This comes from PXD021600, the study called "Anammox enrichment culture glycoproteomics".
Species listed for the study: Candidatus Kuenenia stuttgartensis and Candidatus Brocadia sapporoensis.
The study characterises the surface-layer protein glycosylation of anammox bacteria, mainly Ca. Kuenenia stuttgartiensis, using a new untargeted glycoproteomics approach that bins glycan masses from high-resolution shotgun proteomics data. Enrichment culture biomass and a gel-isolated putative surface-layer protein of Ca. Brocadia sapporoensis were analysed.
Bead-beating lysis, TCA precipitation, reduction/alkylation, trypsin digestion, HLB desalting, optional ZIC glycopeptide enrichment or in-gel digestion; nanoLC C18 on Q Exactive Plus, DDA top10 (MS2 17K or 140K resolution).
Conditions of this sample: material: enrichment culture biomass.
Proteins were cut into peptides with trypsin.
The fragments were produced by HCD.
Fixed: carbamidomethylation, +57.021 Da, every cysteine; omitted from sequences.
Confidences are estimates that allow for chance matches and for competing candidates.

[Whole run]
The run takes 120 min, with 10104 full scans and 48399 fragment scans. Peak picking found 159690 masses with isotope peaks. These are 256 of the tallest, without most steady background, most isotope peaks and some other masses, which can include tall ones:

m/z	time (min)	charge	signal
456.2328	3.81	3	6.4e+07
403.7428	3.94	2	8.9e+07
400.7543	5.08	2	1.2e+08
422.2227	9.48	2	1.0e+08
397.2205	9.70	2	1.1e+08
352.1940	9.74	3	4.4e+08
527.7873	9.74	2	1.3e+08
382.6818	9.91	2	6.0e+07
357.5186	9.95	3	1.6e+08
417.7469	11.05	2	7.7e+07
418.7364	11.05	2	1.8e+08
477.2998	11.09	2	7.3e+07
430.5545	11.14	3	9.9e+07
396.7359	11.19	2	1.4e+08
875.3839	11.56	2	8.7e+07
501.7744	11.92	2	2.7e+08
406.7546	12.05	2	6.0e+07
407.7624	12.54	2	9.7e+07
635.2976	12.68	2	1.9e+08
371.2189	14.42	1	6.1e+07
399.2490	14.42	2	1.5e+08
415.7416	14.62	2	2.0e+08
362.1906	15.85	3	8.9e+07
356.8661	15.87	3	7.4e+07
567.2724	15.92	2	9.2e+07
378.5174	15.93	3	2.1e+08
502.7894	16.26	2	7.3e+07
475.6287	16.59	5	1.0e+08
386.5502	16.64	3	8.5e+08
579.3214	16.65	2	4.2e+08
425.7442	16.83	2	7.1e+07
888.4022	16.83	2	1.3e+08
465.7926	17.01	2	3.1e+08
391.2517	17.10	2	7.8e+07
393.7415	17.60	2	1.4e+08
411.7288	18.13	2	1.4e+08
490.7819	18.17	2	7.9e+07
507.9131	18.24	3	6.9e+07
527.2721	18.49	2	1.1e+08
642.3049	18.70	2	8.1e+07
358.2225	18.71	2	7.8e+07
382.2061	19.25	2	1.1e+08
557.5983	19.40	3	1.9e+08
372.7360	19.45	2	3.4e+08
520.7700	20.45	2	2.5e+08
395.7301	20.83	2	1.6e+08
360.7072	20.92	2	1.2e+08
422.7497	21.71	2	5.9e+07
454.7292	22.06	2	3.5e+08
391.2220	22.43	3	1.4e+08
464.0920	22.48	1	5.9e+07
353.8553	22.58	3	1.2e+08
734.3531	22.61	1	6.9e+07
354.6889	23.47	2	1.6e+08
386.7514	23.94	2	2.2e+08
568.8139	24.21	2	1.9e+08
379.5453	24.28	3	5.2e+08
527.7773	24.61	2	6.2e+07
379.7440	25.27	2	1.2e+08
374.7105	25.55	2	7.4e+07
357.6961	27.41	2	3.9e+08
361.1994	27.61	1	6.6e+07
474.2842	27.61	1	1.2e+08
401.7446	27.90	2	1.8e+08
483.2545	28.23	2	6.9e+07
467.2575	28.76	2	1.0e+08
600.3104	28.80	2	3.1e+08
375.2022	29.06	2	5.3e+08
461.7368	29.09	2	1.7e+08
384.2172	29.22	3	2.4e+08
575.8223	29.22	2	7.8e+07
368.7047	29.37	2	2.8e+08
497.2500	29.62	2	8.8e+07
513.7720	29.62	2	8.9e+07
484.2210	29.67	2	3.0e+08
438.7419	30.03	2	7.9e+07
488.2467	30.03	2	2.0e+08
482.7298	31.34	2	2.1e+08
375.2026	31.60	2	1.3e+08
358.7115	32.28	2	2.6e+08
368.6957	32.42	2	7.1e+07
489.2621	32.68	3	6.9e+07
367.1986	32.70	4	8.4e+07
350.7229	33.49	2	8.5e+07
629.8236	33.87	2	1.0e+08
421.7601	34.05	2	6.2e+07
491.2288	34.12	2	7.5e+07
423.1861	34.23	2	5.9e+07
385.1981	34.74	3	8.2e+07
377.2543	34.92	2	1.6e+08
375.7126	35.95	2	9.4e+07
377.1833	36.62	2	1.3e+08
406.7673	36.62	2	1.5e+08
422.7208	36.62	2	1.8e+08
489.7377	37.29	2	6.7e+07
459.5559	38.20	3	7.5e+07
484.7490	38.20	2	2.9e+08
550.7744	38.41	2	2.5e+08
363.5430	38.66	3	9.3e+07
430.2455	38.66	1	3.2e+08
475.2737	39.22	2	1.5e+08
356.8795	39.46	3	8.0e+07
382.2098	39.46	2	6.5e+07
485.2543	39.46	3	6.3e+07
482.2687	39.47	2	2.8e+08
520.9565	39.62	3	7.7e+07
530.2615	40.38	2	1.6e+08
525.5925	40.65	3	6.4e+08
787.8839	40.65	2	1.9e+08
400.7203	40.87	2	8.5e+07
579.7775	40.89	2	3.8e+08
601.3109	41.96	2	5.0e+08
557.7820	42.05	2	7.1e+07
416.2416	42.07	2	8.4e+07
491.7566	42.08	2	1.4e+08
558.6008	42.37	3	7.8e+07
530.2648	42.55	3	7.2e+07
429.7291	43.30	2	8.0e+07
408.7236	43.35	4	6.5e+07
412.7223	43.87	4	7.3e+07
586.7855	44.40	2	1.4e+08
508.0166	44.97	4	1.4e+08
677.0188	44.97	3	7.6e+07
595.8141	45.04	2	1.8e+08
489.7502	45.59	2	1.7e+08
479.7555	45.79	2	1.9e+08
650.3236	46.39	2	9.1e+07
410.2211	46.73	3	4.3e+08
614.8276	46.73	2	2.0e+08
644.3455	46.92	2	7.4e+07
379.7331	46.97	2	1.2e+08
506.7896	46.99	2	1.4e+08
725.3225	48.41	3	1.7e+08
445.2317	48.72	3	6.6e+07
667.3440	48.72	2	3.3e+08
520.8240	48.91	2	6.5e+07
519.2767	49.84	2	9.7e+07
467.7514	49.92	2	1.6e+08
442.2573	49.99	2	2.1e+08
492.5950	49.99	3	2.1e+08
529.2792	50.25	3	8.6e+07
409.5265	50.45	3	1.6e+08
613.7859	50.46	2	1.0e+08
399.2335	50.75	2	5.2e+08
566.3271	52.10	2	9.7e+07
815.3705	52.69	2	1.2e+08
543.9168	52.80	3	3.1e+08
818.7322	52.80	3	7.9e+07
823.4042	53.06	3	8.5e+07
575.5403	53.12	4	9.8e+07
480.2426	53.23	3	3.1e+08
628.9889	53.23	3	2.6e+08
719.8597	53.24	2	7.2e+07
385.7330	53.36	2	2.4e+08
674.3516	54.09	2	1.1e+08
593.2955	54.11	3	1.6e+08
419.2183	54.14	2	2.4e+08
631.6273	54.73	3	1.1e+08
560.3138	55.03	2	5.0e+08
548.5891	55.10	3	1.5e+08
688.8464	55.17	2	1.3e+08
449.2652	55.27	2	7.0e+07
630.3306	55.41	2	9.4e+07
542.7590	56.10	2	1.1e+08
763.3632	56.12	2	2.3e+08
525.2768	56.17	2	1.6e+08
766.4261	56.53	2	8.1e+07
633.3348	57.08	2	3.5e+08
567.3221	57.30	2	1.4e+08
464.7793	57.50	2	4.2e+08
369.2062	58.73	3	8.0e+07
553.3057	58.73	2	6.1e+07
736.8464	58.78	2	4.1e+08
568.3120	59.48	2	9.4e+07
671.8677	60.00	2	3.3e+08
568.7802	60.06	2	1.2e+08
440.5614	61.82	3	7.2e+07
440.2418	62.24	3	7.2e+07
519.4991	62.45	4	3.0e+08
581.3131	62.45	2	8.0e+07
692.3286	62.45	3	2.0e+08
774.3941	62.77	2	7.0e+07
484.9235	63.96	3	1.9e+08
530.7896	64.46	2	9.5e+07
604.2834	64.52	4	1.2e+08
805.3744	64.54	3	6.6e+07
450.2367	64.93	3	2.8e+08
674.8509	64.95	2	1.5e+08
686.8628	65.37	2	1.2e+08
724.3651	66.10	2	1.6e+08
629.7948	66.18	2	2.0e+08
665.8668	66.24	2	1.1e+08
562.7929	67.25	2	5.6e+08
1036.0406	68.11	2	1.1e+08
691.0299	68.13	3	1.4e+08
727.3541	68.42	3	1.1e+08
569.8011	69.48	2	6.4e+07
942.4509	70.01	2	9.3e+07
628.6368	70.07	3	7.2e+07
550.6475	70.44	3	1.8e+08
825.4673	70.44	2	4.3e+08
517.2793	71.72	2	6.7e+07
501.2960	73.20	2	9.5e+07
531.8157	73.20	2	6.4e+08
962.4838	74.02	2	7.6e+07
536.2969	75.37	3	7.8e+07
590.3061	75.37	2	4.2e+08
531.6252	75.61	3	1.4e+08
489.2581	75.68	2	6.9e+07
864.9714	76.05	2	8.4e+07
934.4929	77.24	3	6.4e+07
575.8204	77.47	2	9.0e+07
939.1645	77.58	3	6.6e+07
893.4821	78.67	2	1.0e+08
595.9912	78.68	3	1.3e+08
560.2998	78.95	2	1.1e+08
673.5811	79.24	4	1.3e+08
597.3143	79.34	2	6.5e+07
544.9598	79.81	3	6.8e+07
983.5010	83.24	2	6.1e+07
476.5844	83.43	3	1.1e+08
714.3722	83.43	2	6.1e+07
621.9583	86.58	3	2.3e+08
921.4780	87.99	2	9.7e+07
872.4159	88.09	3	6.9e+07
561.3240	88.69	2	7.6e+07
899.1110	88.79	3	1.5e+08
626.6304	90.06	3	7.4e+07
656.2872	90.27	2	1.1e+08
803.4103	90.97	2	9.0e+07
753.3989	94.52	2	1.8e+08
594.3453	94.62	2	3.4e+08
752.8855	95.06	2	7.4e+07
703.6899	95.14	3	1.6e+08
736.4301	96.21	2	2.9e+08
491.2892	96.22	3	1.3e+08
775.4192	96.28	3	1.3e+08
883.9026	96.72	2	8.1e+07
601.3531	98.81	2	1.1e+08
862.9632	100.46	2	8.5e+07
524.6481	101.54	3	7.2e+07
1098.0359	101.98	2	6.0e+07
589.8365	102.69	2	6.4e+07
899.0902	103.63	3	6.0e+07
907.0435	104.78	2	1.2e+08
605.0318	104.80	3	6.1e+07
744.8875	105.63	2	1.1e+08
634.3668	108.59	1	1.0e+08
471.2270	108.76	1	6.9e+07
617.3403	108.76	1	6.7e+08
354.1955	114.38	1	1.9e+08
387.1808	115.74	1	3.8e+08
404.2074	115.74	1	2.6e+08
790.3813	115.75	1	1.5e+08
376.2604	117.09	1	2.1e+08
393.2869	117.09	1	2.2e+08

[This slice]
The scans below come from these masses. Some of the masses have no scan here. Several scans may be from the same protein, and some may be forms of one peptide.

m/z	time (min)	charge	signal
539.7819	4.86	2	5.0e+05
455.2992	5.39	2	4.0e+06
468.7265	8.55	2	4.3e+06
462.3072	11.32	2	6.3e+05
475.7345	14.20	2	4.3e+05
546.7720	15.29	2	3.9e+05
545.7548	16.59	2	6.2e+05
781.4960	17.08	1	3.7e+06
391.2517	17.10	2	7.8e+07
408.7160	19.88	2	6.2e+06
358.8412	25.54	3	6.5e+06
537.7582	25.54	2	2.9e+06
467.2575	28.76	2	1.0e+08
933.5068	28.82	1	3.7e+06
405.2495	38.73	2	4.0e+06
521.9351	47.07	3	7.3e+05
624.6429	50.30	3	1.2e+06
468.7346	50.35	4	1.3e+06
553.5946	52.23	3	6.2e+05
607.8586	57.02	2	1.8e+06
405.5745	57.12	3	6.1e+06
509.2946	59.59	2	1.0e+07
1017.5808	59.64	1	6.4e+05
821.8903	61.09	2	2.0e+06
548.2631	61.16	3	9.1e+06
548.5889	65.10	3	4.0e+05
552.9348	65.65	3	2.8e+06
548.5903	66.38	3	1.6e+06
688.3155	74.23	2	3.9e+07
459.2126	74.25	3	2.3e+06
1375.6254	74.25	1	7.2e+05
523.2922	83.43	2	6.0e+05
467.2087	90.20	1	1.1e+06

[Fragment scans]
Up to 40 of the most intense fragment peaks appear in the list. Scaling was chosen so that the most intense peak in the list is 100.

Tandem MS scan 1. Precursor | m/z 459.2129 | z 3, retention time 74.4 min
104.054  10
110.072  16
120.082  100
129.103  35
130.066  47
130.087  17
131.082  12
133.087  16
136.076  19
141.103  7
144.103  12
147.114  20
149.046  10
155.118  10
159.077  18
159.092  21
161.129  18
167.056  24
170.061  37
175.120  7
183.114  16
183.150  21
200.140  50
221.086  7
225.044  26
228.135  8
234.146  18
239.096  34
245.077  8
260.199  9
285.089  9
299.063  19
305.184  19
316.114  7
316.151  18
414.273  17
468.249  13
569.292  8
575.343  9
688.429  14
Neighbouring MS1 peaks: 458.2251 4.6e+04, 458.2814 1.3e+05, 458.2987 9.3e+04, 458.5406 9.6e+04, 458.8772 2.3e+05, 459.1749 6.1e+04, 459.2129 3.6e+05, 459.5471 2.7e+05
Proposed peptides: {"ASWDEAFTYASK": "almost certain, 99%"}
Peak assignments:
* 147.11 = y1
* 234.15 = y2
* 305.18 = y3
* 468.25 = y4
* 569.29 = y5
* 159.08 = b2
* 129.10 = y1-H2O
* 130.09 = y1-NH3
* 131.08 = a2
* 316.11 = int(DEA)
* 120.08 = Imm-F
* 136.08 = Imm-Y
* 159.09 = Imm-W

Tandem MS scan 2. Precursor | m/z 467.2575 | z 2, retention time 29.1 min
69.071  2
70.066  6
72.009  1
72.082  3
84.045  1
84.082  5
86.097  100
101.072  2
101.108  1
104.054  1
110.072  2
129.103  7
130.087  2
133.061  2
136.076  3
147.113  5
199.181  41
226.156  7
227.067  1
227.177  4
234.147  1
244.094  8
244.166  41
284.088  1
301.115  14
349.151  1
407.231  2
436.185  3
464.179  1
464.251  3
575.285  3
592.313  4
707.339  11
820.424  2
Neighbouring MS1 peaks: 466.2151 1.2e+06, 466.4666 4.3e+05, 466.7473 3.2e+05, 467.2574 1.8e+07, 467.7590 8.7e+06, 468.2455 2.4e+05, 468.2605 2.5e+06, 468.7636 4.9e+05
Proposed peptides: {"LIDQGYPK": "almost certain, 99%"}
Peak assignments:
* 147.11 = y1
* 244.17 = y2
* 407.23 = y3
* 464.25 = y4
* 592.31 = y5
* 707.34 = y6
* 820.42 = y7
* 227.18 = b2
* 129.10 = y1-H2O
* 130.09 = y1-NH3
* 226.16 = y2-H2O
* 575.29 = y5-NH3
* 199.18 = a2
* 244.09 = int(DQ)
* 301.12 = int(DQG)
* 349.15 = int(QGY)
* 464.18 = int(DQGY)
* 70.07 = Imm-P
* 84.05 = Imm-Q-NH3
* 84.08 = Imm-K-NH3
* 86.10 = Imm-L/I
* 101.07 = Imm-Q
* 101.11 = Imm-K
* 136.08 = Imm-Y

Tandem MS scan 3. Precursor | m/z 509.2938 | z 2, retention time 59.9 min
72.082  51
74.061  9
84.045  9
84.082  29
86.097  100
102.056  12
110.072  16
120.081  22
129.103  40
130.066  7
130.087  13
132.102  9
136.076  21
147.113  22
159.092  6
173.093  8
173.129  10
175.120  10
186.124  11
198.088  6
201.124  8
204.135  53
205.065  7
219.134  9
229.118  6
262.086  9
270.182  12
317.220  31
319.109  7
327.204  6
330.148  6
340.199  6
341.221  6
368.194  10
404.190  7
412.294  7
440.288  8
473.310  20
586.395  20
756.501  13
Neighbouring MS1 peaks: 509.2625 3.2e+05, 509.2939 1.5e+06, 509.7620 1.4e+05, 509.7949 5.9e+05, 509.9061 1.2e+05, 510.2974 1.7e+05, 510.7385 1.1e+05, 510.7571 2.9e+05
Proposed peptides: {"GGM(+15.99)GLLGVIGK": "almost certain, 99%"}
Peak assignments:
* 147.11 = y1
* 204.14 = y2
* 317.22 = y3
* 473.31 = y5
* 586.40 = y6
* 756.50 = y8
* 262.09 = b3
* 319.11 = b4
* 129.10 = y1-H2O
* 130.09 = y1-NH3
* 186.12 = y2-H2O
* 198.09 = b3-CH4SO
* 368.19 = b5-CH4SO
* 205.07 = int(GM(+15.99))
* 270.18 = int(LGV)
* 327.20 = int(GVIG)
* 341.22 = int(GLLG)
* 72.08 = Imm-V
* 84.08 = Imm-K-NH3
* 86.10 = Imm-L/I

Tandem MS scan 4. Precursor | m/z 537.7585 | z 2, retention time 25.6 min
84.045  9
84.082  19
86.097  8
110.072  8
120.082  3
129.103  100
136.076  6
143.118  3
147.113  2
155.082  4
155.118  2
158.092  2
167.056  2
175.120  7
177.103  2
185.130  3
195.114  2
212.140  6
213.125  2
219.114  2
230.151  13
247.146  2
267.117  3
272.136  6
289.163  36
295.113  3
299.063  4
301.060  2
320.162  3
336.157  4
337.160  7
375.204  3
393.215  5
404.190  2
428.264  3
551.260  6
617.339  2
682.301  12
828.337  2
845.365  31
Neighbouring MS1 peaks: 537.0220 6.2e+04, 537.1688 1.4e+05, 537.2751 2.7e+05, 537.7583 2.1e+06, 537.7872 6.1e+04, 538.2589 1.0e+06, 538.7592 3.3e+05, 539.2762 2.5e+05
Proposed peptides: {"TKYMFDNR": "almost certain, 99%"}
Peak assignments:
* 175.12 = y1
* 289.16 = y2
* 404.19 = y3
* 551.26 = y4
* 682.30 = y5
* 845.37 = y6
* 230.15 = b2
* 393.22 = b3
* 158.09 = y1-NH3
* 272.14 = y2-NH3
* 828.34 = y6-NH3
* 212.14 = b2-H2O
* 213.13 = b2-NH3
* 375.20 = b3-H2O
* 267.12 = int(YM-CO)
* 295.11 = int(YM)
* 84.08 = Imm-K-NH3
* 120.08 = Imm-F
* 136.08 = Imm-Y

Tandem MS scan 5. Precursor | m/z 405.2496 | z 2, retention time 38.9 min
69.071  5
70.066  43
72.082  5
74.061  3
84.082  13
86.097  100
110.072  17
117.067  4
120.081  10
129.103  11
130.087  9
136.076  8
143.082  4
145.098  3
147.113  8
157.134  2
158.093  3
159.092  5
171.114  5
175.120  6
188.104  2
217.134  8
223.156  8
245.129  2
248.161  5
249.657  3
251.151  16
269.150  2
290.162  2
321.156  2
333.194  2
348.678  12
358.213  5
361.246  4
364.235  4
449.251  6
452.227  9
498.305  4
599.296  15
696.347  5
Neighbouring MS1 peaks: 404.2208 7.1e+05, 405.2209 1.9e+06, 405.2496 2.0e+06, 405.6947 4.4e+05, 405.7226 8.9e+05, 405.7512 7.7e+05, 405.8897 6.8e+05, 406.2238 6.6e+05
Proposed peptides: {"(+27.99)-GIIHITK": "about even, 40%", "anything else": "about even, 60%"}
Peak assignments:
* 147.11 = y1
* 248.16 = y2
* 361.25 = y3
* 498.31 = y4
* 249.66 = y4++
* 449.25 = b4
* 129.10 = y1-H2O
* 130.09 = y1-NH3
* 171.11 = a2
* 223.16 = int(IH-CO)
* 251.15 = int(IH)
* 364.24 = int(IIH)
* 74.06 = Imm-T
* 84.08 = Imm-K-NH3
* 86.10 = Imm-L/I
* 110.07 = Imm-H

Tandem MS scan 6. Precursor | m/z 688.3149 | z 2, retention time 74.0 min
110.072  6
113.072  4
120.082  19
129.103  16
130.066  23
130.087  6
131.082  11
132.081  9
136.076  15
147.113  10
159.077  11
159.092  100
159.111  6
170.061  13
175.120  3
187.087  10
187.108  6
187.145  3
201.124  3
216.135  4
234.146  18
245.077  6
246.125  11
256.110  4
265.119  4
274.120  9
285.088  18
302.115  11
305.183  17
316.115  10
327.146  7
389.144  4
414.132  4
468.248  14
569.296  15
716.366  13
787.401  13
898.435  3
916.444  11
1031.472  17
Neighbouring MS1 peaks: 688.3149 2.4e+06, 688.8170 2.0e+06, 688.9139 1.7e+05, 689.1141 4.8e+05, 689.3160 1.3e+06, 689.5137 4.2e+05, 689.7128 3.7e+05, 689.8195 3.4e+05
The same neutral mass as scan 1, in a different charge state and at about the same time. Shared peaks include that scan's b2, y1, y2, y3, y4 and y5.
Proposed peptides: {"ASWDEAFTYASK": "almost certain, 99%"}
Peak assignments:
* 147.11 = y1
* 234.15 = y2
* 305.18 = y3
* 468.25 = y4
* 569.30 = y5
* 716.37 = y6
* 787.40 = y7
* 916.44 = y8
* 1031.47 = y9
* 159.08 = b2
* 129.10 = y1-H2O
* 130.09 = y1-NH3
* 216.14 = y2-H2O
* 898.44 = y8-H2O
* 327.15 = b3-H2O
* 131.08 = a2
* 245.08 = int(DE)
* 246.13 = int(SW-CO)
* 256.11 = int(SW-H2O)
* 265.12 = int(TY)
* 274.12 = int(SW)
* 302.12 = int(WD)
* 316.12 = int(DEA)
* 389.14 = int(SWD)
* 120.08 = Imm-F
* 136.08 = Imm-Y
* 159.09 = Imm-W

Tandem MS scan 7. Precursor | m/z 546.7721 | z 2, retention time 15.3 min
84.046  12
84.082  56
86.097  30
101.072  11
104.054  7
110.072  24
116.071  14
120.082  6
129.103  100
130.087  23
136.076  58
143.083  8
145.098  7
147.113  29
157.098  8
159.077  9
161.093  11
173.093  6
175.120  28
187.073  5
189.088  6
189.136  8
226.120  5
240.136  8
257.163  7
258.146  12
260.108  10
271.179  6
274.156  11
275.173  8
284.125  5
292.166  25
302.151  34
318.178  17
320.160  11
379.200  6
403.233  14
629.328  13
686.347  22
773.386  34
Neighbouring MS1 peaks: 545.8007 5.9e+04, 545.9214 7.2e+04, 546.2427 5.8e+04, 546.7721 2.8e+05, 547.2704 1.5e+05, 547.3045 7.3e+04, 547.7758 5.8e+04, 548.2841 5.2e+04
Proposed peptides: {"(+27.99)-KYSGPEGAQK": "more likely than not, 80%", "K(+27.99)YSGPEGAQK": "less likely, 5%"}
Peak assignments (top candidate):
* 147.11 = y1
* 275.17 = y2
* 403.23 = y4
* 629.33 = y6
* 686.35 = y7
* 773.39 = y8
* 157.10 = b1
* 320.16 = b2
* 130.09 = y1-NH3
* 257.16 = y2-H2O
* 258.15 = y2-NH3
* 302.15 = b2-H2O
* 129.10 = a1
* 292.17 = a2
* 379.20 = a3
* 159.08 = int(EG-CO)
* 187.07 = int(EG)
* 284.13 = int(GPE)
* 84.05 = Imm-E-H2O
* 84.08 = Imm-K-NH3
* 101.07 = Imm-Q
* 136.08 = Imm-Y

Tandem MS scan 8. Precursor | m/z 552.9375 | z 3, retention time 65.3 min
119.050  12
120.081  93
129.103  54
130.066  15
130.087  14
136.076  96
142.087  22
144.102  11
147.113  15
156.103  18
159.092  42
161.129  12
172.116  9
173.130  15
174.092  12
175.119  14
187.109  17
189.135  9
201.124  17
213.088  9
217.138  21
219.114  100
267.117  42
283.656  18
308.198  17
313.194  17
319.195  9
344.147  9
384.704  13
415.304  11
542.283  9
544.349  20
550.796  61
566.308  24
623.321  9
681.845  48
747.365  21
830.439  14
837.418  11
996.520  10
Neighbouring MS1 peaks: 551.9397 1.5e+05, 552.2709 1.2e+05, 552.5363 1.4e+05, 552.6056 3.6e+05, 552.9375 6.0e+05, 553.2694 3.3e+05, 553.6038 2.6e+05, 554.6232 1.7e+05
Proposed peptides: {"YMFDNRGNDELLR(+14.02)": "about even, 60%", "YMFDNRGNDE(+14.02)LLR": "less likely, 25%", "anything else": "less likely, 15%"}
Peak assignments (top candidate):
* 189.14 = y1
* 415.30 = y3
* 544.35 = y4
* 830.44 = y7
* 550.80 = y9++
* 681.85 = y11++
* 747.37 = y12++
* 542.28 = y9-NH3++
* 267.12 = a2
* 120.08 = Imm-F
* 136.08 = Imm-Y

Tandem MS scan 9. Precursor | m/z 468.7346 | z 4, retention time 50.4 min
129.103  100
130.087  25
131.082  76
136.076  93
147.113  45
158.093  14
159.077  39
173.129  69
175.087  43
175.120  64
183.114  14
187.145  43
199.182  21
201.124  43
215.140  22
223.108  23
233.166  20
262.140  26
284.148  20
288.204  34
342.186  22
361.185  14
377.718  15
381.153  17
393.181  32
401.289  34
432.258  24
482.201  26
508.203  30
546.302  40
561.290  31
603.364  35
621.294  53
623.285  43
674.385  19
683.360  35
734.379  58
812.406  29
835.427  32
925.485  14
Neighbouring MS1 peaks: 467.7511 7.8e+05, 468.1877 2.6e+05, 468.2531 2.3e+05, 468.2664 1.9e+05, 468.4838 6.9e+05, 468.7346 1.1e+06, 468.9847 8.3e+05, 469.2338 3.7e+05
Proposed peptides: {"TGDHAITSYLEHNAVSR at M+1": "highly likely, 90%"}
Peak assignments:
* 175.12 = y1
* 432.26 = y4
* 546.30 = y5
* 683.36 = y6
* 342.19 = y6++
* 812.41 = y7
* 925.49 = y8
* 159.08 = b2
* 482.20 = b5
* 158.09 = y1-NH3
* 131.08 = a2
* 381.15 = int(EHN)
* 136.08 = Imm-Y
Likely interfering peptide: VTILDMDK (2+, m/z 467.75): y1 147.11, b2 201.12, y2 262.14, y3 393.18, y5 621.29, y6 734.38, y7 835.43

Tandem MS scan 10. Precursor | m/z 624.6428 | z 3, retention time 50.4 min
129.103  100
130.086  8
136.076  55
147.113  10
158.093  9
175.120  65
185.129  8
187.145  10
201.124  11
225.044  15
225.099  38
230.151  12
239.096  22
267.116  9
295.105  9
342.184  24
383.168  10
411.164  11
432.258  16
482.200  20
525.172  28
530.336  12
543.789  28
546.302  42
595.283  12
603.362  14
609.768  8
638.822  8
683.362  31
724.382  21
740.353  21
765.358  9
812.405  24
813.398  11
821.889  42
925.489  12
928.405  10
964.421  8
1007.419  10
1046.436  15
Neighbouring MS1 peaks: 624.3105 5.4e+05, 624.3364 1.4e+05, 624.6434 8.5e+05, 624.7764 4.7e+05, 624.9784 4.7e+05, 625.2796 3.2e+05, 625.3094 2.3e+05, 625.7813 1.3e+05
Proposed peptides: {"TKYMFDNRGNDELLR": "highly likely, 90%"}
Peak assignments:
* 175.12 = y1
* 530.34 = y4
* 543.79 = y9++
* 740.35 = y12++
* 821.89 = y13++
* 230.15 = b2
* 158.09 = y1-NH3
* 136.08 = Imm-Y
Likely interfering peptide: TGDHAITSYLEHNAVSR (3+, m/z 624.31): b4 411.16, y4 432.26, b5 482.20, y5 546.30, b6 595.28, y6 683.36, y7 812.41, y8 925.49

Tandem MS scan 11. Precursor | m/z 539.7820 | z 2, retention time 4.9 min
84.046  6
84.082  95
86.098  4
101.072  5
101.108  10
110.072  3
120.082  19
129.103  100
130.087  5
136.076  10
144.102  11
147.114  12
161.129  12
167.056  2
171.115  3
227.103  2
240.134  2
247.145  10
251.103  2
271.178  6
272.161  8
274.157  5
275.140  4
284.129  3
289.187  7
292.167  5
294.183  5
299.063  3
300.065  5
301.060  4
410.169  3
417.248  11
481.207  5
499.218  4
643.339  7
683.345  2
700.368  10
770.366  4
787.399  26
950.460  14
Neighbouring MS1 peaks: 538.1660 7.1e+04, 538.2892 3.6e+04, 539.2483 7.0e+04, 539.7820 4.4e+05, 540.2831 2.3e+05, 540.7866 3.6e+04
Proposed peptides: unidentified

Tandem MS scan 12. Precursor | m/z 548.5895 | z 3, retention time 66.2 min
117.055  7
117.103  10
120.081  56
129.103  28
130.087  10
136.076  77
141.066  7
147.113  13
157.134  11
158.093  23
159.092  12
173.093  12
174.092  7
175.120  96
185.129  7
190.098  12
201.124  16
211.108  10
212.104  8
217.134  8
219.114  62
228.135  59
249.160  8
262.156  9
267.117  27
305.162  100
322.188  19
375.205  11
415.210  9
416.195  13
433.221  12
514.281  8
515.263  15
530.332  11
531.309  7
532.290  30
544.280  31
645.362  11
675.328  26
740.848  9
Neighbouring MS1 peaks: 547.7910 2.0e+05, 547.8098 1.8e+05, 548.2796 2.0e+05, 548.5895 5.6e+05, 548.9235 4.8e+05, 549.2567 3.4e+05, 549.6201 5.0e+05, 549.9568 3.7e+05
Proposed peptides: {"YMFDN(+0.98)RGNDELLR": "about even, 50%", "YMFDNRGN(+0.98)DELLR": "about even, 45%"}
Peak assignments (top candidate):
* 175.12 = y1
* 530.33 = y4
* 645.36 = y5
* 544.28 = y9++
* 675.33 = y11++
* 740.85 = y12++
* 158.09 = y1-NH3
* 267.12 = a2
* 120.08 = Imm-F
* 136.08 = Imm-Y

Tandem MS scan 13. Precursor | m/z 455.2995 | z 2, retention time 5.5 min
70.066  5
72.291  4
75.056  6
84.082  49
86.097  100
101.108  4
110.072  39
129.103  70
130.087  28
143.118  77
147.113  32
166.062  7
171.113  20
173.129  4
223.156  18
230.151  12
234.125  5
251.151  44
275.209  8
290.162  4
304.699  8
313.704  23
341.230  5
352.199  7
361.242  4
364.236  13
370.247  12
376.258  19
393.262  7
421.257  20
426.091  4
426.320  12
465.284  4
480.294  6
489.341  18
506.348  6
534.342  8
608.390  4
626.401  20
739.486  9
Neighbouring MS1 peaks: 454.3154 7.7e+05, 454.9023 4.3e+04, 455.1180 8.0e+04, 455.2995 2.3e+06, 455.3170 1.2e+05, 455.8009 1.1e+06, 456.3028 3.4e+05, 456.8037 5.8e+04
Proposed peptides: {"GIIHITKK": "almost certain, 99%"}
Peak assignments:
* 147.11 = y1
* 275.21 = y2
* 376.26 = y3
* 489.34 = y4
* 626.40 = y5
* 313.70 = y5++
* 739.49 = y6
* 370.25 = y6++
* 171.11 = b2
* 421.26 = b4
* 534.34 = b5
* 129.10 = y1-H2O
* 130.09 = y1-NH3
* 608.39 = y5-H2O
* 304.70 = y5-H2O++
* 361.24 = y6-H2O++
* 143.12 = a2
* 393.26 = a4
* 506.35 = a5
* 223.16 = int(IH-CO)
* 230.15 = int(TK)
* 251.15 = int(IH)
* 352.20 = int(HIT)
* 364.24 = int(IIH)
* 465.28 = int(IHIT)
* 480.29 = int(HITK)
* 84.08 = Imm-K-NH3
* 86.10 = Imm-L/I
* 101.11 = Imm-K
* 110.07 = Imm-H

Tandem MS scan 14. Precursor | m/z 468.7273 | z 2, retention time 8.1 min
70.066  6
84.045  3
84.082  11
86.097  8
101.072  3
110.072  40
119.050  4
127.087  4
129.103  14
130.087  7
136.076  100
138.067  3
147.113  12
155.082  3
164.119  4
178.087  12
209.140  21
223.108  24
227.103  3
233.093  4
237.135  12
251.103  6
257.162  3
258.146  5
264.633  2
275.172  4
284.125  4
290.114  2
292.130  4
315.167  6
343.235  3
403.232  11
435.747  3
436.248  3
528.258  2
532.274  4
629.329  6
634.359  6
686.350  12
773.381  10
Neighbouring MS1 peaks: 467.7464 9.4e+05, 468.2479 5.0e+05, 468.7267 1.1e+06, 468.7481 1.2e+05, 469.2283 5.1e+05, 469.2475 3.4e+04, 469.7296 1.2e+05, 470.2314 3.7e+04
Proposed peptides: {"YSGPEGAQK": "almost certain, 99%"}
Peak assignments:
* 147.11 = y1
* 275.17 = y2
* 403.23 = y4
* 532.27 = y5
* 629.33 = y6
* 315.17 = y6++
* 686.35 = y7
* 773.38 = y8
* 251.10 = b2
* 129.10 = y1-H2O
* 130.09 = y1-NH3
* 257.16 = y2-H2O
* 258.15 = y2-NH3
* 233.09 = b2-H2O
* 290.11 = b3-H2O
* 223.11 = a2
* 127.09 = int(GP-CO)
* 155.08 = int(GP)
* 227.10 = int(PE)
* 284.13 = int(GPE)
* 70.07 = Imm-P
* 84.05 = Imm-E-H2O
* 84.08 = Imm-K-NH3
* 101.07 = Imm-Q
* 136.08 = Imm-Y

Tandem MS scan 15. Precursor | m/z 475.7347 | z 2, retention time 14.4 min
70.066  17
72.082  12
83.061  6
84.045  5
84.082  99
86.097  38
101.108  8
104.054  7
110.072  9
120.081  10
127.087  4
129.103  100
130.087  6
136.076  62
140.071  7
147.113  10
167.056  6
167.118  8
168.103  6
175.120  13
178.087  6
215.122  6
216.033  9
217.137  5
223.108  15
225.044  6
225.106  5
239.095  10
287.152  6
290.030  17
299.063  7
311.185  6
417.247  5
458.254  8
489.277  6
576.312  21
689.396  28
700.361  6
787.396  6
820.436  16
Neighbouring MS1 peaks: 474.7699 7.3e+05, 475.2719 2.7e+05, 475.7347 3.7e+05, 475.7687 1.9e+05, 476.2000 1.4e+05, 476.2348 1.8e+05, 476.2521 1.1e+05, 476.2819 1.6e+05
Proposed peptides: not identified

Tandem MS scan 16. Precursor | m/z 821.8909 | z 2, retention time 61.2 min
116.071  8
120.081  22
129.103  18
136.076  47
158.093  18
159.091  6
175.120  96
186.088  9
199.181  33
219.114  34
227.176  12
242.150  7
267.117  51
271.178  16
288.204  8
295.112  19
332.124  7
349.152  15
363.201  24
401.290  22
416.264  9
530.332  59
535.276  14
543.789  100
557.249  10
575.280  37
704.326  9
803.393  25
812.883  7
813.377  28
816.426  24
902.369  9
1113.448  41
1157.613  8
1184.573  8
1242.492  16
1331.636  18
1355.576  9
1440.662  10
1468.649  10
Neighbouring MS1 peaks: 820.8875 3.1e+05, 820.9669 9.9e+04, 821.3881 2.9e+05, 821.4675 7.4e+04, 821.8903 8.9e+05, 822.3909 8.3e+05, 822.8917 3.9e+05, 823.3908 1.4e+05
Relative to scan 10, this peptide measures about 229.14 Da lighter. Recurring here: that scan's y1, y4 and y9++.
Proposed peptides: {"YMFDNRGNDELLR": "almost certain, 99%"}
Peak assignments:
* 175.12 = y1
* 288.20 = y2
* 401.29 = y3
* 530.33 = y4
* 816.43 = y7
* 543.79 = y9++
* 295.11 = b2
* 1113.45 = b9
* 1242.49 = b10
* 1355.58 = b11
* 1468.65 = b12
* 158.09 = y1-NH3
* 271.18 = y2-NH3
* 535.28 = y9-NH3++
* 1184.57 = y10-NH3
* 1331.64 = y11-NH3
* 267.12 = a2
* 1440.66 = a12
* 812.88 = parent-H2O++
* 813.38 = parent-NH3++
* 199.18 = int(LL-CO)
* 227.18 = int(LL)
* 120.08 = Imm-F
* 136.08 = Imm-Y

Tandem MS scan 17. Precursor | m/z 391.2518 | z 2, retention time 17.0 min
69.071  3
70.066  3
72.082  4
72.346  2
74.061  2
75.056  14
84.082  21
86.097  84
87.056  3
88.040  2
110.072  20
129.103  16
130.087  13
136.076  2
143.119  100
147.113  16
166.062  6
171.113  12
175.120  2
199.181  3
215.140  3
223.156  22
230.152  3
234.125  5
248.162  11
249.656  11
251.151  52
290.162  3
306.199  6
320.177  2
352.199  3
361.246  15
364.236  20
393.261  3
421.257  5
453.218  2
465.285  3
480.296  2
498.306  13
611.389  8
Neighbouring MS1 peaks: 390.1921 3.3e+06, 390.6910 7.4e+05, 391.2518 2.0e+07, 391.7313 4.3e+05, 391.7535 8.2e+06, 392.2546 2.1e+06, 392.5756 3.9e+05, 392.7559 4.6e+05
Compared with scan 13, this peptide measures about 128.10 Da lighter. The peaks in common include scan 13's b2, b4 and y1. Shifted by that mass, divided by the ion's charge: that scan's y3 to 248.16 (y2 here), y4 to 361.25 (y3 here), y5 to 498.31 (y4 here), y5++ to 249.66 (y4++ here), y6 to 611.39 (y5 here).
Proposed peptides: {"GIIHITK": "almost certain, 98%"}
Peak assignments:
* 147.11 = y1
* 248.16 = y2
* 361.25 = y3
* 498.31 = y4
* 249.66 = y4++
* 611.39 = y5
* 306.20 = y5++
* 171.11 = b2
* 421.26 = b4
* 129.10 = y1-H2O
* 130.09 = y1-NH3
* 230.15 = y2-H2O
* 480.30 = y4-H2O
* 143.12 = a2
* 393.26 = a4
* 215.14 = int(IT)
* 223.16 = int(IH-CO)
* 251.15 = int(IH)
* 352.20 = int(HIT)
* 364.24 = int(IIH)
* 465.29 = int(IHIT)
* 74.06 = Imm-T
* 84.08 = Imm-K-NH3
* 86.10 = Imm-L/I
* 110.07 = Imm-H

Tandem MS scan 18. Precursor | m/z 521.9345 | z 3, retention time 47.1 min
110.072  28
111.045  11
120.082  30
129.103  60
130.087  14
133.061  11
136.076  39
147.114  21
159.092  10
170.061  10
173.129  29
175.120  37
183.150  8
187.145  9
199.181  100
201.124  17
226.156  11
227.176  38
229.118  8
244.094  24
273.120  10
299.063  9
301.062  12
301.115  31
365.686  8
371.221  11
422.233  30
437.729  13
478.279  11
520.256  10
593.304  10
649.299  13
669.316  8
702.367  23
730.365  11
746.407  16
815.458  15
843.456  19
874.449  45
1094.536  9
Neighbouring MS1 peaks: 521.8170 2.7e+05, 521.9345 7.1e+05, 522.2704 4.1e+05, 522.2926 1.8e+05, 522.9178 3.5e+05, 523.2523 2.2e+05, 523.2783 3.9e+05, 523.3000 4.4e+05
Against scan 2, this peptide measures about 630.28 Da heavier. The peaks in common include that scan's b2. Moved by the same mass: that scan's y2 to 874.45 (y7 here), y4 to 1094.54 (y9 here).
Proposed peptides: {"LIDQGYPKEMVDR": "almost certain, 99%"}
Peak assignments:
* 175.12 = y1
* 520.26 = y4
* 649.30 = y5
* 874.45 = y7
* 437.73 = y7++
* 1094.54 = y9
* 669.32 = y11++
* 227.18 = b2
* 273.12 = y2-NH3
* 199.18 = a2
* 301.12 = int(DQG)
* 136.08 = Imm-Y

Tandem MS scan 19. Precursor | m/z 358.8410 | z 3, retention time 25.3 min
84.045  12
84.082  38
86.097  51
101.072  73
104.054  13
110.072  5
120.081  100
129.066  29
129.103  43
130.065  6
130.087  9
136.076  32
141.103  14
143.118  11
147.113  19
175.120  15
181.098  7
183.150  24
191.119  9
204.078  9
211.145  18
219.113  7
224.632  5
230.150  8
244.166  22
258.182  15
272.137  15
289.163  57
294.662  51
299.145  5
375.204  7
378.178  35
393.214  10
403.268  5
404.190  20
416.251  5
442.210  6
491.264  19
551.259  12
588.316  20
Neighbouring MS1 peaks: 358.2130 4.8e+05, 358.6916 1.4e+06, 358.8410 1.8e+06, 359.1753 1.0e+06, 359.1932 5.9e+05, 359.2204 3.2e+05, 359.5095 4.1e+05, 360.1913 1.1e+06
The same neutral mass as scan 4, in a different charge state and at about the same time. The peaks in common include scan 4's b2, b3, y1, y2, y3 and y4.
Proposed peptides: {"TKYMFDNR": "almost certain, 99%"}
Peak assignments:
* 175.12 = y1
* 289.16 = y2
* 404.19 = y3
* 551.26 = y4
* 230.15 = b2
* 393.21 = b3
* 272.14 = y2-NH3
* 375.20 = b3-H2O
* 84.08 = Imm-K-NH3
* 104.05 = Imm-M
* 120.08 = Imm-F
* 136.08 = Imm-Y

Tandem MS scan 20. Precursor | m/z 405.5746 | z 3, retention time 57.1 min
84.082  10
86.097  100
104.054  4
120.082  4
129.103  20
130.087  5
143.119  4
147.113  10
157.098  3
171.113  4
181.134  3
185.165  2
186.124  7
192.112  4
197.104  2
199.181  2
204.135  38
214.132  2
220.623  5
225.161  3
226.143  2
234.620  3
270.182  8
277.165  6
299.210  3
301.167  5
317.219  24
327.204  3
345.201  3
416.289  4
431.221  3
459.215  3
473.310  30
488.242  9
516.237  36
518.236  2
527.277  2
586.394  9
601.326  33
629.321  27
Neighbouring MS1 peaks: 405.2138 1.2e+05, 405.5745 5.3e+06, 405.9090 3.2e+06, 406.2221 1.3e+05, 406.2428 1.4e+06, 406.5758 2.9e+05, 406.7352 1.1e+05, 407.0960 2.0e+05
Against scan 3, the neutral mass is about 197.13 Da heavier. Shared peaks include scan 3's y1, y2, y3, y5 and y6. Shifted by that mass: that scan's b3 to 459.22 (b5 here), b4 to 516.24 (b6 here).
Proposed peptides: {"GRGGMGLLGVIGK": "almost certain, 99%"}
Peak assignments:
* 147.11 = y1
* 204.14 = y2
* 317.22 = y3
* 416.29 = y4
* 473.31 = y5
* 586.39 = y6
* 214.13 = b2
* 459.22 = b5
* 516.24 = b6
* 629.32 = b7
* 129.10 = y1-H2O
* 130.09 = y1-NH3
* 186.12 = y2-H2O
* 299.21 = y3-H2O
* 197.10 = b2-NH3
* 431.22 = a5
* 488.24 = a6
* 601.33 = a7
* 143.12 = int(GL-CO)
* 157.10 = int(GV)
* 171.11 = int(GL)
* 270.18 = int(LGV)
* 327.20 = int(GVIG)
* 84.08 = Imm-K-NH3
* 86.10 = Imm-L/I
* 104.05 = Imm-M

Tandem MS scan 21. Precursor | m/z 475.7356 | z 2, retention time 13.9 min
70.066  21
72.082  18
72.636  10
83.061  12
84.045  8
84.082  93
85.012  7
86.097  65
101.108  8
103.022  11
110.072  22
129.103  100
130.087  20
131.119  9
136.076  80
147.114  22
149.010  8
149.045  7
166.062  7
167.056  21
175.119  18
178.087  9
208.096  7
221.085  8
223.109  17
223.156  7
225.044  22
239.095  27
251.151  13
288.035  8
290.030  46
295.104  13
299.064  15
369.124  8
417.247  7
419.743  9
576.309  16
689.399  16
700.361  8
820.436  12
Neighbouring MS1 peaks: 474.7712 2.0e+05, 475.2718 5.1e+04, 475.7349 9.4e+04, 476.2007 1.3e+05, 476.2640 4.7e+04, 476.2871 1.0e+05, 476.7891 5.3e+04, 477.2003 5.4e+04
Proposed peptides: unidentified

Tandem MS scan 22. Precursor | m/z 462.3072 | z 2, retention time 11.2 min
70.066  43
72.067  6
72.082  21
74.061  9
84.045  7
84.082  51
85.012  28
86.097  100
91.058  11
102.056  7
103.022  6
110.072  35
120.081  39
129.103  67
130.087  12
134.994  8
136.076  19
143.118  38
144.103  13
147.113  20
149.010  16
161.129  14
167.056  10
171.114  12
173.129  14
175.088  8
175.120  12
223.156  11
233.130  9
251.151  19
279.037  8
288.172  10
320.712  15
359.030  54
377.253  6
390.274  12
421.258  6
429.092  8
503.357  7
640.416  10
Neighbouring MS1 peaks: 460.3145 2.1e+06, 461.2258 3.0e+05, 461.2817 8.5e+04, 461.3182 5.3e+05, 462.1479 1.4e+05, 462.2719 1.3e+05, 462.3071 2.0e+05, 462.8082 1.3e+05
Against scan 13, the neutral mass is about 14.02 Da heavier. Recurring here: that scan's b2, b4 and y1. Shifted by that mass, divided by the ion's charge: that scan's y3 to 390.27, y4 to 503.36, y5 to 640.42, y5++ to 320.71, y6++ to 377.25.
Proposed peptides: {"GIIHITK(+14.02)K": "more likely than not, 80%", "GIIHITKK(+14.02)": "less likely, 10%"}
Peak assignments (top candidate):
* 147.11 = y1
* 390.27 = y3
* 503.36 = y4
* 640.42 = y5
* 320.71 = y5++
* 377.25 = y6++
* 171.11 = b2
* 421.26 = b4
* 129.10 = y1-H2O
* 130.09 = y1-NH3
* 143.12 = a2
* 74.06 = Imm-T
* 84.08 = Imm-K-NH3
* 86.10 = Imm-L/I
* 110.07 = Imm-H

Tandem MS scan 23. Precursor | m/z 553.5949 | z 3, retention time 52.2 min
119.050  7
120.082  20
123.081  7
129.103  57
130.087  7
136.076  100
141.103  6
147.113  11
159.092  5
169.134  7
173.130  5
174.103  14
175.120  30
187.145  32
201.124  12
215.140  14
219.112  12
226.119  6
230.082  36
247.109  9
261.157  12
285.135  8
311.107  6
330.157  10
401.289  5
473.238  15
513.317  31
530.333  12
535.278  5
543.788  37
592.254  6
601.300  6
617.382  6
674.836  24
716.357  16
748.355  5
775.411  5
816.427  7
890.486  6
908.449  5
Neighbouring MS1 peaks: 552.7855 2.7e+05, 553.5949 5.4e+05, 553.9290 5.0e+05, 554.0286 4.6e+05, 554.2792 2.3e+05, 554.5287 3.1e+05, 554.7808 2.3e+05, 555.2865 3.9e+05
Relative to scan 16, this peptide measures about 16.00 Da heavier. Recurring here: scan 16's y1, y3, y4, y7 and y9++. Moved by the same mass: scan 16's b2 to 311.11.
Proposed peptides: {"YM(+15.99)FDNRGNDELLR": "almost certain, 99%"}
Peak assignments:
* 175.12 = y1
* 401.29 = y3
* 530.33 = y4
* 816.43 = y7
* 543.79 = y9++
* 601.30 = y10++
* 674.84 = y11++
* 748.36 = y12++
* 311.11 = b2
* 535.28 = y9-NH3++
* 716.36 = y12-CH4SO++
* 247.11 = b2-CH4SO
* 120.08 = Imm-F
* 136.08 = Imm-Y

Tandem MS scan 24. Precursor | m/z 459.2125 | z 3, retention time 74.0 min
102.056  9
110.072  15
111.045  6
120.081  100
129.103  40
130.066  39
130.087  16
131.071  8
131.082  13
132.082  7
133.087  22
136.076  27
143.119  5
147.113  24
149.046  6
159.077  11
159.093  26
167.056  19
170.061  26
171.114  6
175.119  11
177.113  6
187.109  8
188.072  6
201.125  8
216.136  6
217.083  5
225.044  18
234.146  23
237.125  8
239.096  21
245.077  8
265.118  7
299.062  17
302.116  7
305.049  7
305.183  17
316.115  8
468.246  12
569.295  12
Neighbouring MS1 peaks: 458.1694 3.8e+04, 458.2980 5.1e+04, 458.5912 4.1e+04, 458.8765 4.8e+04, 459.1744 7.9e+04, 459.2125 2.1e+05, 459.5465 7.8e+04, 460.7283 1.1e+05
The same neutral mass as scan 6, at another charge and at about the same time. Shared peaks include that scan's b2, y1, y2, y3, y4 and y5.
Proposed peptides: {"ASWDEAFTYASK": "almost certain, 99%"}
Peak assignments:
* 147.11 = y1
* 234.15 = y2
* 305.18 = y3
* 468.25 = y4
* 569.30 = y5
* 159.08 = b2
* 129.10 = y1-H2O
* 130.09 = y1-NH3
* 216.14 = y2-H2O
* 131.08 = a2
* 217.08 = int(DE-CO)
* 237.13 = int(TY-CO)
* 245.08 = int(DE)
* 265.12 = int(TY)
* 302.12 = int(WD)
* 316.12 = int(DEA)
* 102.06 = Imm-E
* 120.08 = Imm-F
* 136.08 = Imm-Y
* 159.09 = Imm-W

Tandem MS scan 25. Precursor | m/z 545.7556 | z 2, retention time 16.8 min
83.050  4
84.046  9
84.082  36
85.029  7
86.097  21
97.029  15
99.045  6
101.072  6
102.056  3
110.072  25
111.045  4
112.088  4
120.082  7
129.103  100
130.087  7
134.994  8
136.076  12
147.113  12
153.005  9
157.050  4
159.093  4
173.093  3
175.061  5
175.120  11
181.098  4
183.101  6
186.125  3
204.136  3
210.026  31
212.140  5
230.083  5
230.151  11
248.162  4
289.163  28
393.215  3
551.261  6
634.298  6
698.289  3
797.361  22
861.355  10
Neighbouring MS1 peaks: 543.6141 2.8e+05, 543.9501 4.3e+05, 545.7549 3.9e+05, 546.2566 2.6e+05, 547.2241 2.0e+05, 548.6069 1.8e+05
Compared with scan 4, the neutral mass is about 15.99 Da heavier. Recurring here: that scan's b2, b3, y1, y2 and y4. Shifted by that mass: scan 4's y5 to 698.29, y6 to 861.36.
Proposed peptides: {"TKYM(+15.99)FDNR": "almost certain, 99%"}
Peak assignments:
* 175.12 = y1
* 289.16 = y2
* 551.26 = y4
* 698.29 = y5
* 861.36 = y6
* 230.15 = b2
* 393.22 = b3
* 634.30 = y5-CH4SO
* 797.36 = y6-CH4SO
* 212.14 = b2-H2O
* 84.08 = Imm-K-NH3
* 112.09 = Imm-R-NH3
* 120.08 = Imm-F
* 136.08 = Imm-Y

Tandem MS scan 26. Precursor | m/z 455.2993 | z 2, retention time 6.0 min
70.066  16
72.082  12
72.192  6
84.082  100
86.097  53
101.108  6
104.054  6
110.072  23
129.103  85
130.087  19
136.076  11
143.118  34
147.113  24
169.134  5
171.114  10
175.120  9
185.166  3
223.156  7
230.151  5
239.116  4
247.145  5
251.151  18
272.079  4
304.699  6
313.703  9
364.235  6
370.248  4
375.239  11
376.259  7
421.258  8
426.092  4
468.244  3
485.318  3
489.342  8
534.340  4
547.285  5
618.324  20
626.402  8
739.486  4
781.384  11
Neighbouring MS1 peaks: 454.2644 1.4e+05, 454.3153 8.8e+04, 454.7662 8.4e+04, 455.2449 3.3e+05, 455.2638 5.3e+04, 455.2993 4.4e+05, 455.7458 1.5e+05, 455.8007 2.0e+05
The same precursor as scan 13 and at about the same time. The peaks in common include scan 13's b5, y1, y3, y4, y5, y5++, y6 and y6++.
Proposed peptides: {"GIIHITKK": "almost certain, 99%"}
Peak assignments:
* 147.11 = y1
* 376.26 = y3
* 489.34 = y4
* 626.40 = y5
* 313.70 = y5++
* 739.49 = y6
* 370.25 = y6++
* 171.11 = b2
* 421.26 = b4
* 534.34 = b5
* 129.10 = y1-H2O
* 130.09 = y1-NH3
* 304.70 = y5-H2O++
* 143.12 = a2
* 364.24 = int(IIH)
* 84.08 = Imm-K-NH3
* 86.10 = Imm-L/I
* 101.11 = Imm-K
* 110.07 = Imm-H

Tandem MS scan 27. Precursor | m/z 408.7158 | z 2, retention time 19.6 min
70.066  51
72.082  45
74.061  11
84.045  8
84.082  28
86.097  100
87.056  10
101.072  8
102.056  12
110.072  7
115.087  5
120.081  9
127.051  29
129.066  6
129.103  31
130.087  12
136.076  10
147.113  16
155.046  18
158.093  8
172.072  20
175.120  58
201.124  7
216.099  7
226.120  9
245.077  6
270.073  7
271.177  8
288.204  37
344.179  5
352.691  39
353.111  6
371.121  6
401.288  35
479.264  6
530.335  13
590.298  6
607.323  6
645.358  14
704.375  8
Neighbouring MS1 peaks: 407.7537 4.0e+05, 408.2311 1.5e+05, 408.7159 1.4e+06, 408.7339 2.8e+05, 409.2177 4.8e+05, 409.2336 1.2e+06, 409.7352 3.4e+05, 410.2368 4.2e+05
Compared with scan 16, this peptide measures about 826.35 Da lighter. Recurring here: scan 16's y1, y2, y3 and y4.
Proposed peptides: {"GNDELLR": "almost certain, 99%"}
Peak assignments:
* 175.12 = y1
* 288.20 = y2
* 401.29 = y3
* 530.34 = y4
* 645.36 = y5
* 172.07 = b2
* 158.09 = y1-NH3
* 271.18 = y2-NH3
* 155.05 = b2-NH3
* 270.07 = b3-NH3
* 245.08 = int(DE)
* 84.05 = Imm-E-H2O
* 86.10 = Imm-L/I
* 87.06 = Imm-N
* 102.06 = Imm-E

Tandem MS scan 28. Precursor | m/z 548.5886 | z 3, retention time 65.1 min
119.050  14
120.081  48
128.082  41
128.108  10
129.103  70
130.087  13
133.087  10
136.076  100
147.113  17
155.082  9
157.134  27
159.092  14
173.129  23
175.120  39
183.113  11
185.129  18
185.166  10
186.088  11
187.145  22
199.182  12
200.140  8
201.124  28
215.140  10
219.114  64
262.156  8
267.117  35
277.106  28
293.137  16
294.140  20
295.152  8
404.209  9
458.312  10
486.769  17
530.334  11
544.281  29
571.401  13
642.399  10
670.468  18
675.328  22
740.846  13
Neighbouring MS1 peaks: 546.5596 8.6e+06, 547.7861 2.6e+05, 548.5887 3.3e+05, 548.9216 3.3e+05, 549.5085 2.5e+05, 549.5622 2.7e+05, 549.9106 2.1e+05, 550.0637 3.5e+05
Compared with scan 16, the neutral mass is about 0.98 Da heavier. The peaks in common include scan 16's y1 and y4. Shifted by that mass, divided by the ion's charge: that scan's y9++ to 544.28.
Proposed peptides: {"YMFDN(+0.98)RGNDELLR": "highly likely, 95%"}
Peak assignments:
* 175.12 = y1
* 530.33 = y4
* 486.77 = y8++
* 544.28 = y9++
* 675.33 = y11++
* 740.85 = y12++
* 277.11 = b2-H2O
* 267.12 = a2
* 120.08 = Imm-F
* 136.08 = Imm-Y

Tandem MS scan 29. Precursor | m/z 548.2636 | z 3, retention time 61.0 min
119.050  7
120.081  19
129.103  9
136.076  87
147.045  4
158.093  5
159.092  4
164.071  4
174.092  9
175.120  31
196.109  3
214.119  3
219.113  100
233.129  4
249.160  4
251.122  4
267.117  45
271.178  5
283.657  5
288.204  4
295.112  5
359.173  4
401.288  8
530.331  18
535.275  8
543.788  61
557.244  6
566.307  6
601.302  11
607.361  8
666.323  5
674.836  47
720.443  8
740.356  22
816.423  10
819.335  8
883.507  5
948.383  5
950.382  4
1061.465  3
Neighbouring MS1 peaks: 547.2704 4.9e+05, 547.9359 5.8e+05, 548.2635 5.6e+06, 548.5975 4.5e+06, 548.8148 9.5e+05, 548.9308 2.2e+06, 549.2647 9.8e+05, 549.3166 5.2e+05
The same neutral mass as scan 16, at another charge and at about the same time. Recurring here: that scan's b2, y1, y2, y3, y4, y7 and y9++.
Proposed peptides: {"YMFDNRGNDELLR": "almost certain, 99%"}
Peak assignments:
* 175.12 = y1
* 288.20 = y2
* 401.29 = y3
* 530.33 = y4
* 816.42 = y7
* 543.79 = y9++
* 601.30 = y10++
* 674.84 = y11++
* 740.36 = y12++
* 295.11 = b2
* 158.09 = y1-NH3
* 271.18 = y2-NH3
* 535.28 = y9-NH3++
* 666.32 = y11-NH3++
* 267.12 = a2
* 120.08 = Imm-F
* 136.08 = Imm-Y

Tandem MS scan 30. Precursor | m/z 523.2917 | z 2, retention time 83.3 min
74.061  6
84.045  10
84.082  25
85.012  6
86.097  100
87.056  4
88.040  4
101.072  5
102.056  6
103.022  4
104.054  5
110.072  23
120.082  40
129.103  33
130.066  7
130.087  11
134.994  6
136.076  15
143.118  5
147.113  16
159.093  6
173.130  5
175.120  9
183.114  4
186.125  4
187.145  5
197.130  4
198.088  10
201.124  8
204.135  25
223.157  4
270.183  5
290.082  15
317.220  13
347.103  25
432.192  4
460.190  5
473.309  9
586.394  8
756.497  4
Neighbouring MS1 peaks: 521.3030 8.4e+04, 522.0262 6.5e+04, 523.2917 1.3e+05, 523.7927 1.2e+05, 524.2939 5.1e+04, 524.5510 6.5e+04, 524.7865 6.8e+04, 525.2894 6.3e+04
Relative to scan 3, this peptide measures about 28.00 Da heavier. The peaks in common include that scan's y1, y2, y3, y5, y6 and y8. Moved by the same mass: scan 3's b3 to 290.08, b4 to 347.10.
Proposed peptides: {"(+27.99)-GGM(+15.99)GLLGVIGK": "highly likely, 90%"}
Peak assignments:
* 147.11 = y1
* 204.14 = y2
* 317.22 = y3
* 473.31 = y5
* 586.39 = y6
* 756.50 = y8
* 290.08 = b3
* 347.10 = b4
* 460.19 = b5
* 129.10 = y1-H2O
* 130.09 = y1-NH3
* 186.13 = y2-H2O
* 432.19 = a5
* 270.18 = int(LGV)
* 84.08 = Imm-K-NH3
* 86.10 = Imm-L/I
* 104.05 = Imm-M

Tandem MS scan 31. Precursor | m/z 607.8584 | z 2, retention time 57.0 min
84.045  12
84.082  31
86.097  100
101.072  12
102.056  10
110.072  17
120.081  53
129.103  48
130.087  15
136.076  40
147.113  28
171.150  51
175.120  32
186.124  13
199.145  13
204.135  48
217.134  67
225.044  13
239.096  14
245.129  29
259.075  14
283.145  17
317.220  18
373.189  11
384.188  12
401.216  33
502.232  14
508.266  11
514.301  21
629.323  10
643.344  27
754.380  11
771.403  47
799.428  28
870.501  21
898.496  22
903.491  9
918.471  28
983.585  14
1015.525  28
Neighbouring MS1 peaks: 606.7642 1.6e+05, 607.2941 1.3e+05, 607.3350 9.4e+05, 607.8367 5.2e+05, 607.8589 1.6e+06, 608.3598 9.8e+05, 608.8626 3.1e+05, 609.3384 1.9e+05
The same neutral mass as scan 20, in a different charge state and at about the same time. The peaks in common include scan 20's b7, y1, y2 and y3.
Proposed peptides: {"GRGGMGLLGVIGK": "highly likely, 90%"}
Peak assignments:
* 147.11 = y1
* 204.14 = y2
* 317.22 = y3
* 629.32 = b7
* 799.43 = b9
* 898.50 = b10
* 129.10 = y1-H2O
* 130.09 = y1-NH3
* 186.12 = y2-H2O
* 870.50 = a10
* 84.08 = Imm-K-NH3
* 86.10 = Imm-L/I
Likely interfering peptide: VVPFQEIPER (2+, m/z 607.34): y1 175.12, b2 199.15, y3 401.22, y4 514.30, y5 643.34, y6 771.40, y7 918.47, y8 1015.53

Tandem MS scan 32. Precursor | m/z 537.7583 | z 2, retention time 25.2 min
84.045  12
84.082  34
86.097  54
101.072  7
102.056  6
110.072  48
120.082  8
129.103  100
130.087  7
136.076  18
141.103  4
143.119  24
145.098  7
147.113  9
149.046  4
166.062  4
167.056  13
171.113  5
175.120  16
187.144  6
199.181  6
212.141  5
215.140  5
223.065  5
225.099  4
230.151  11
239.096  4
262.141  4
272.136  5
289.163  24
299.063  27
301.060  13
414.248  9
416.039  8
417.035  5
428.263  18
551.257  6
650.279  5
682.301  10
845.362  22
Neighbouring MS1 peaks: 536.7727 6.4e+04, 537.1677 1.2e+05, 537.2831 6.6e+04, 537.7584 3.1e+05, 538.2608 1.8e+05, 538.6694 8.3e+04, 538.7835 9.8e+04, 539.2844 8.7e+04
The same precursor as scan 4 and at about the same time. Shared peaks include that scan's b2, y1, y2, y4, y5 and y6.
Proposed peptides: {"TKYMFDNR": "almost certain, 99%"}
Peak assignments:
* 175.12 = y1
* 289.16 = y2
* 551.26 = y4
* 682.30 = y5
* 845.36 = y6
* 230.15 = b2
* 272.14 = y2-NH3
* 212.14 = b2-H2O
* 84.08 = Imm-K-NH3
* 120.08 = Imm-F
* 136.08 = Imm-Y

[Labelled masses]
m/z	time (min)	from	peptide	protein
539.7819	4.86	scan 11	unassigned	-
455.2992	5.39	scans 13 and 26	GIIHITKK	narG
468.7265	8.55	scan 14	YSGPEGAQK	narG
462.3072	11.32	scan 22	GIIHITK(+14.02)K (site uncertain)	narG
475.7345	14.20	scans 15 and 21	unassigned	-
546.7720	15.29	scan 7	(+27.99)-KYSGPEGAQK (site uncertain)	narG
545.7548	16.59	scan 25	TKYM(+15.99)FDNR	narG
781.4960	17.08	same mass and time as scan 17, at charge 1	GIIHITK	narG
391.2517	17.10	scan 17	GIIHITK	narG
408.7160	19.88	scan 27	GNDELLR	narG
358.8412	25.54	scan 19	TKYMFDNR	narG
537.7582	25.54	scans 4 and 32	TKYMFDNR	narG
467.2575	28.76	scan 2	LIDQGYPK	narG
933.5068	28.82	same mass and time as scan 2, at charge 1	LIDQGYPK	narG
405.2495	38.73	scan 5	(+27.99)-GIIHITK (only a guess)	narG, if the peptide is right
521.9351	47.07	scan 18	LIDQGYPKEMVDR	narG
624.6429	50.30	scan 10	TKYMFDNRGNDELLR	narG
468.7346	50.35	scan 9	TGDHAITSYLEHNAVSR at M+1	-
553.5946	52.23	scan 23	YM(+15.99)FDNRGNDELLR	narG
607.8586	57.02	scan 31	GRGGMGLLGVIGK	narG
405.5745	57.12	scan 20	GRGGMGLLGVIGK	narG
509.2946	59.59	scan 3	GGM(+15.99)GLLGVIGK	narG
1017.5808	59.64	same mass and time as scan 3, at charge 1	GGM(+15.99)GLLGVIGK	narG
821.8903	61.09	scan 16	YMFDNRGNDELLR	narG
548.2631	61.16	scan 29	YMFDNRGNDELLR	narG
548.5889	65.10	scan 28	YMFDN(+0.98)RGNDELLR	narG
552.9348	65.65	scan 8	YMFDNRGNDELLR(+14.02) (site uncertain)	narG
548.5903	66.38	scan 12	YMFDN(+0.98)RGNDELLR (site uncertain)	narG
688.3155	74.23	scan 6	ASWDEAFTYASK	narG
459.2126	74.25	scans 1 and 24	ASWDEAFTYASK	narG
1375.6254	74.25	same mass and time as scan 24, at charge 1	ASWDEAFTYASK	narG
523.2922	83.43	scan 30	(+27.99)-GGM(+15.99)GLLGVIGK	narG
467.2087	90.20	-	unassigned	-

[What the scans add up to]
- Scans 1, 2, 3, 4, 6, 7, 8, 10, 12, 13, 14, 16, 17, 18, 19, 20, 22, 23, 24, 25, 26, 27, 28, 29, 30, 31 and 32: 13 peptides of Nitrite oxidoreductase subunit A (narG, Q1PZD8, Kuenenia stuttgartiensis). These scans cover residues 157-213 and 224-236 of its 1148 residues. Scan 5 may belong here too.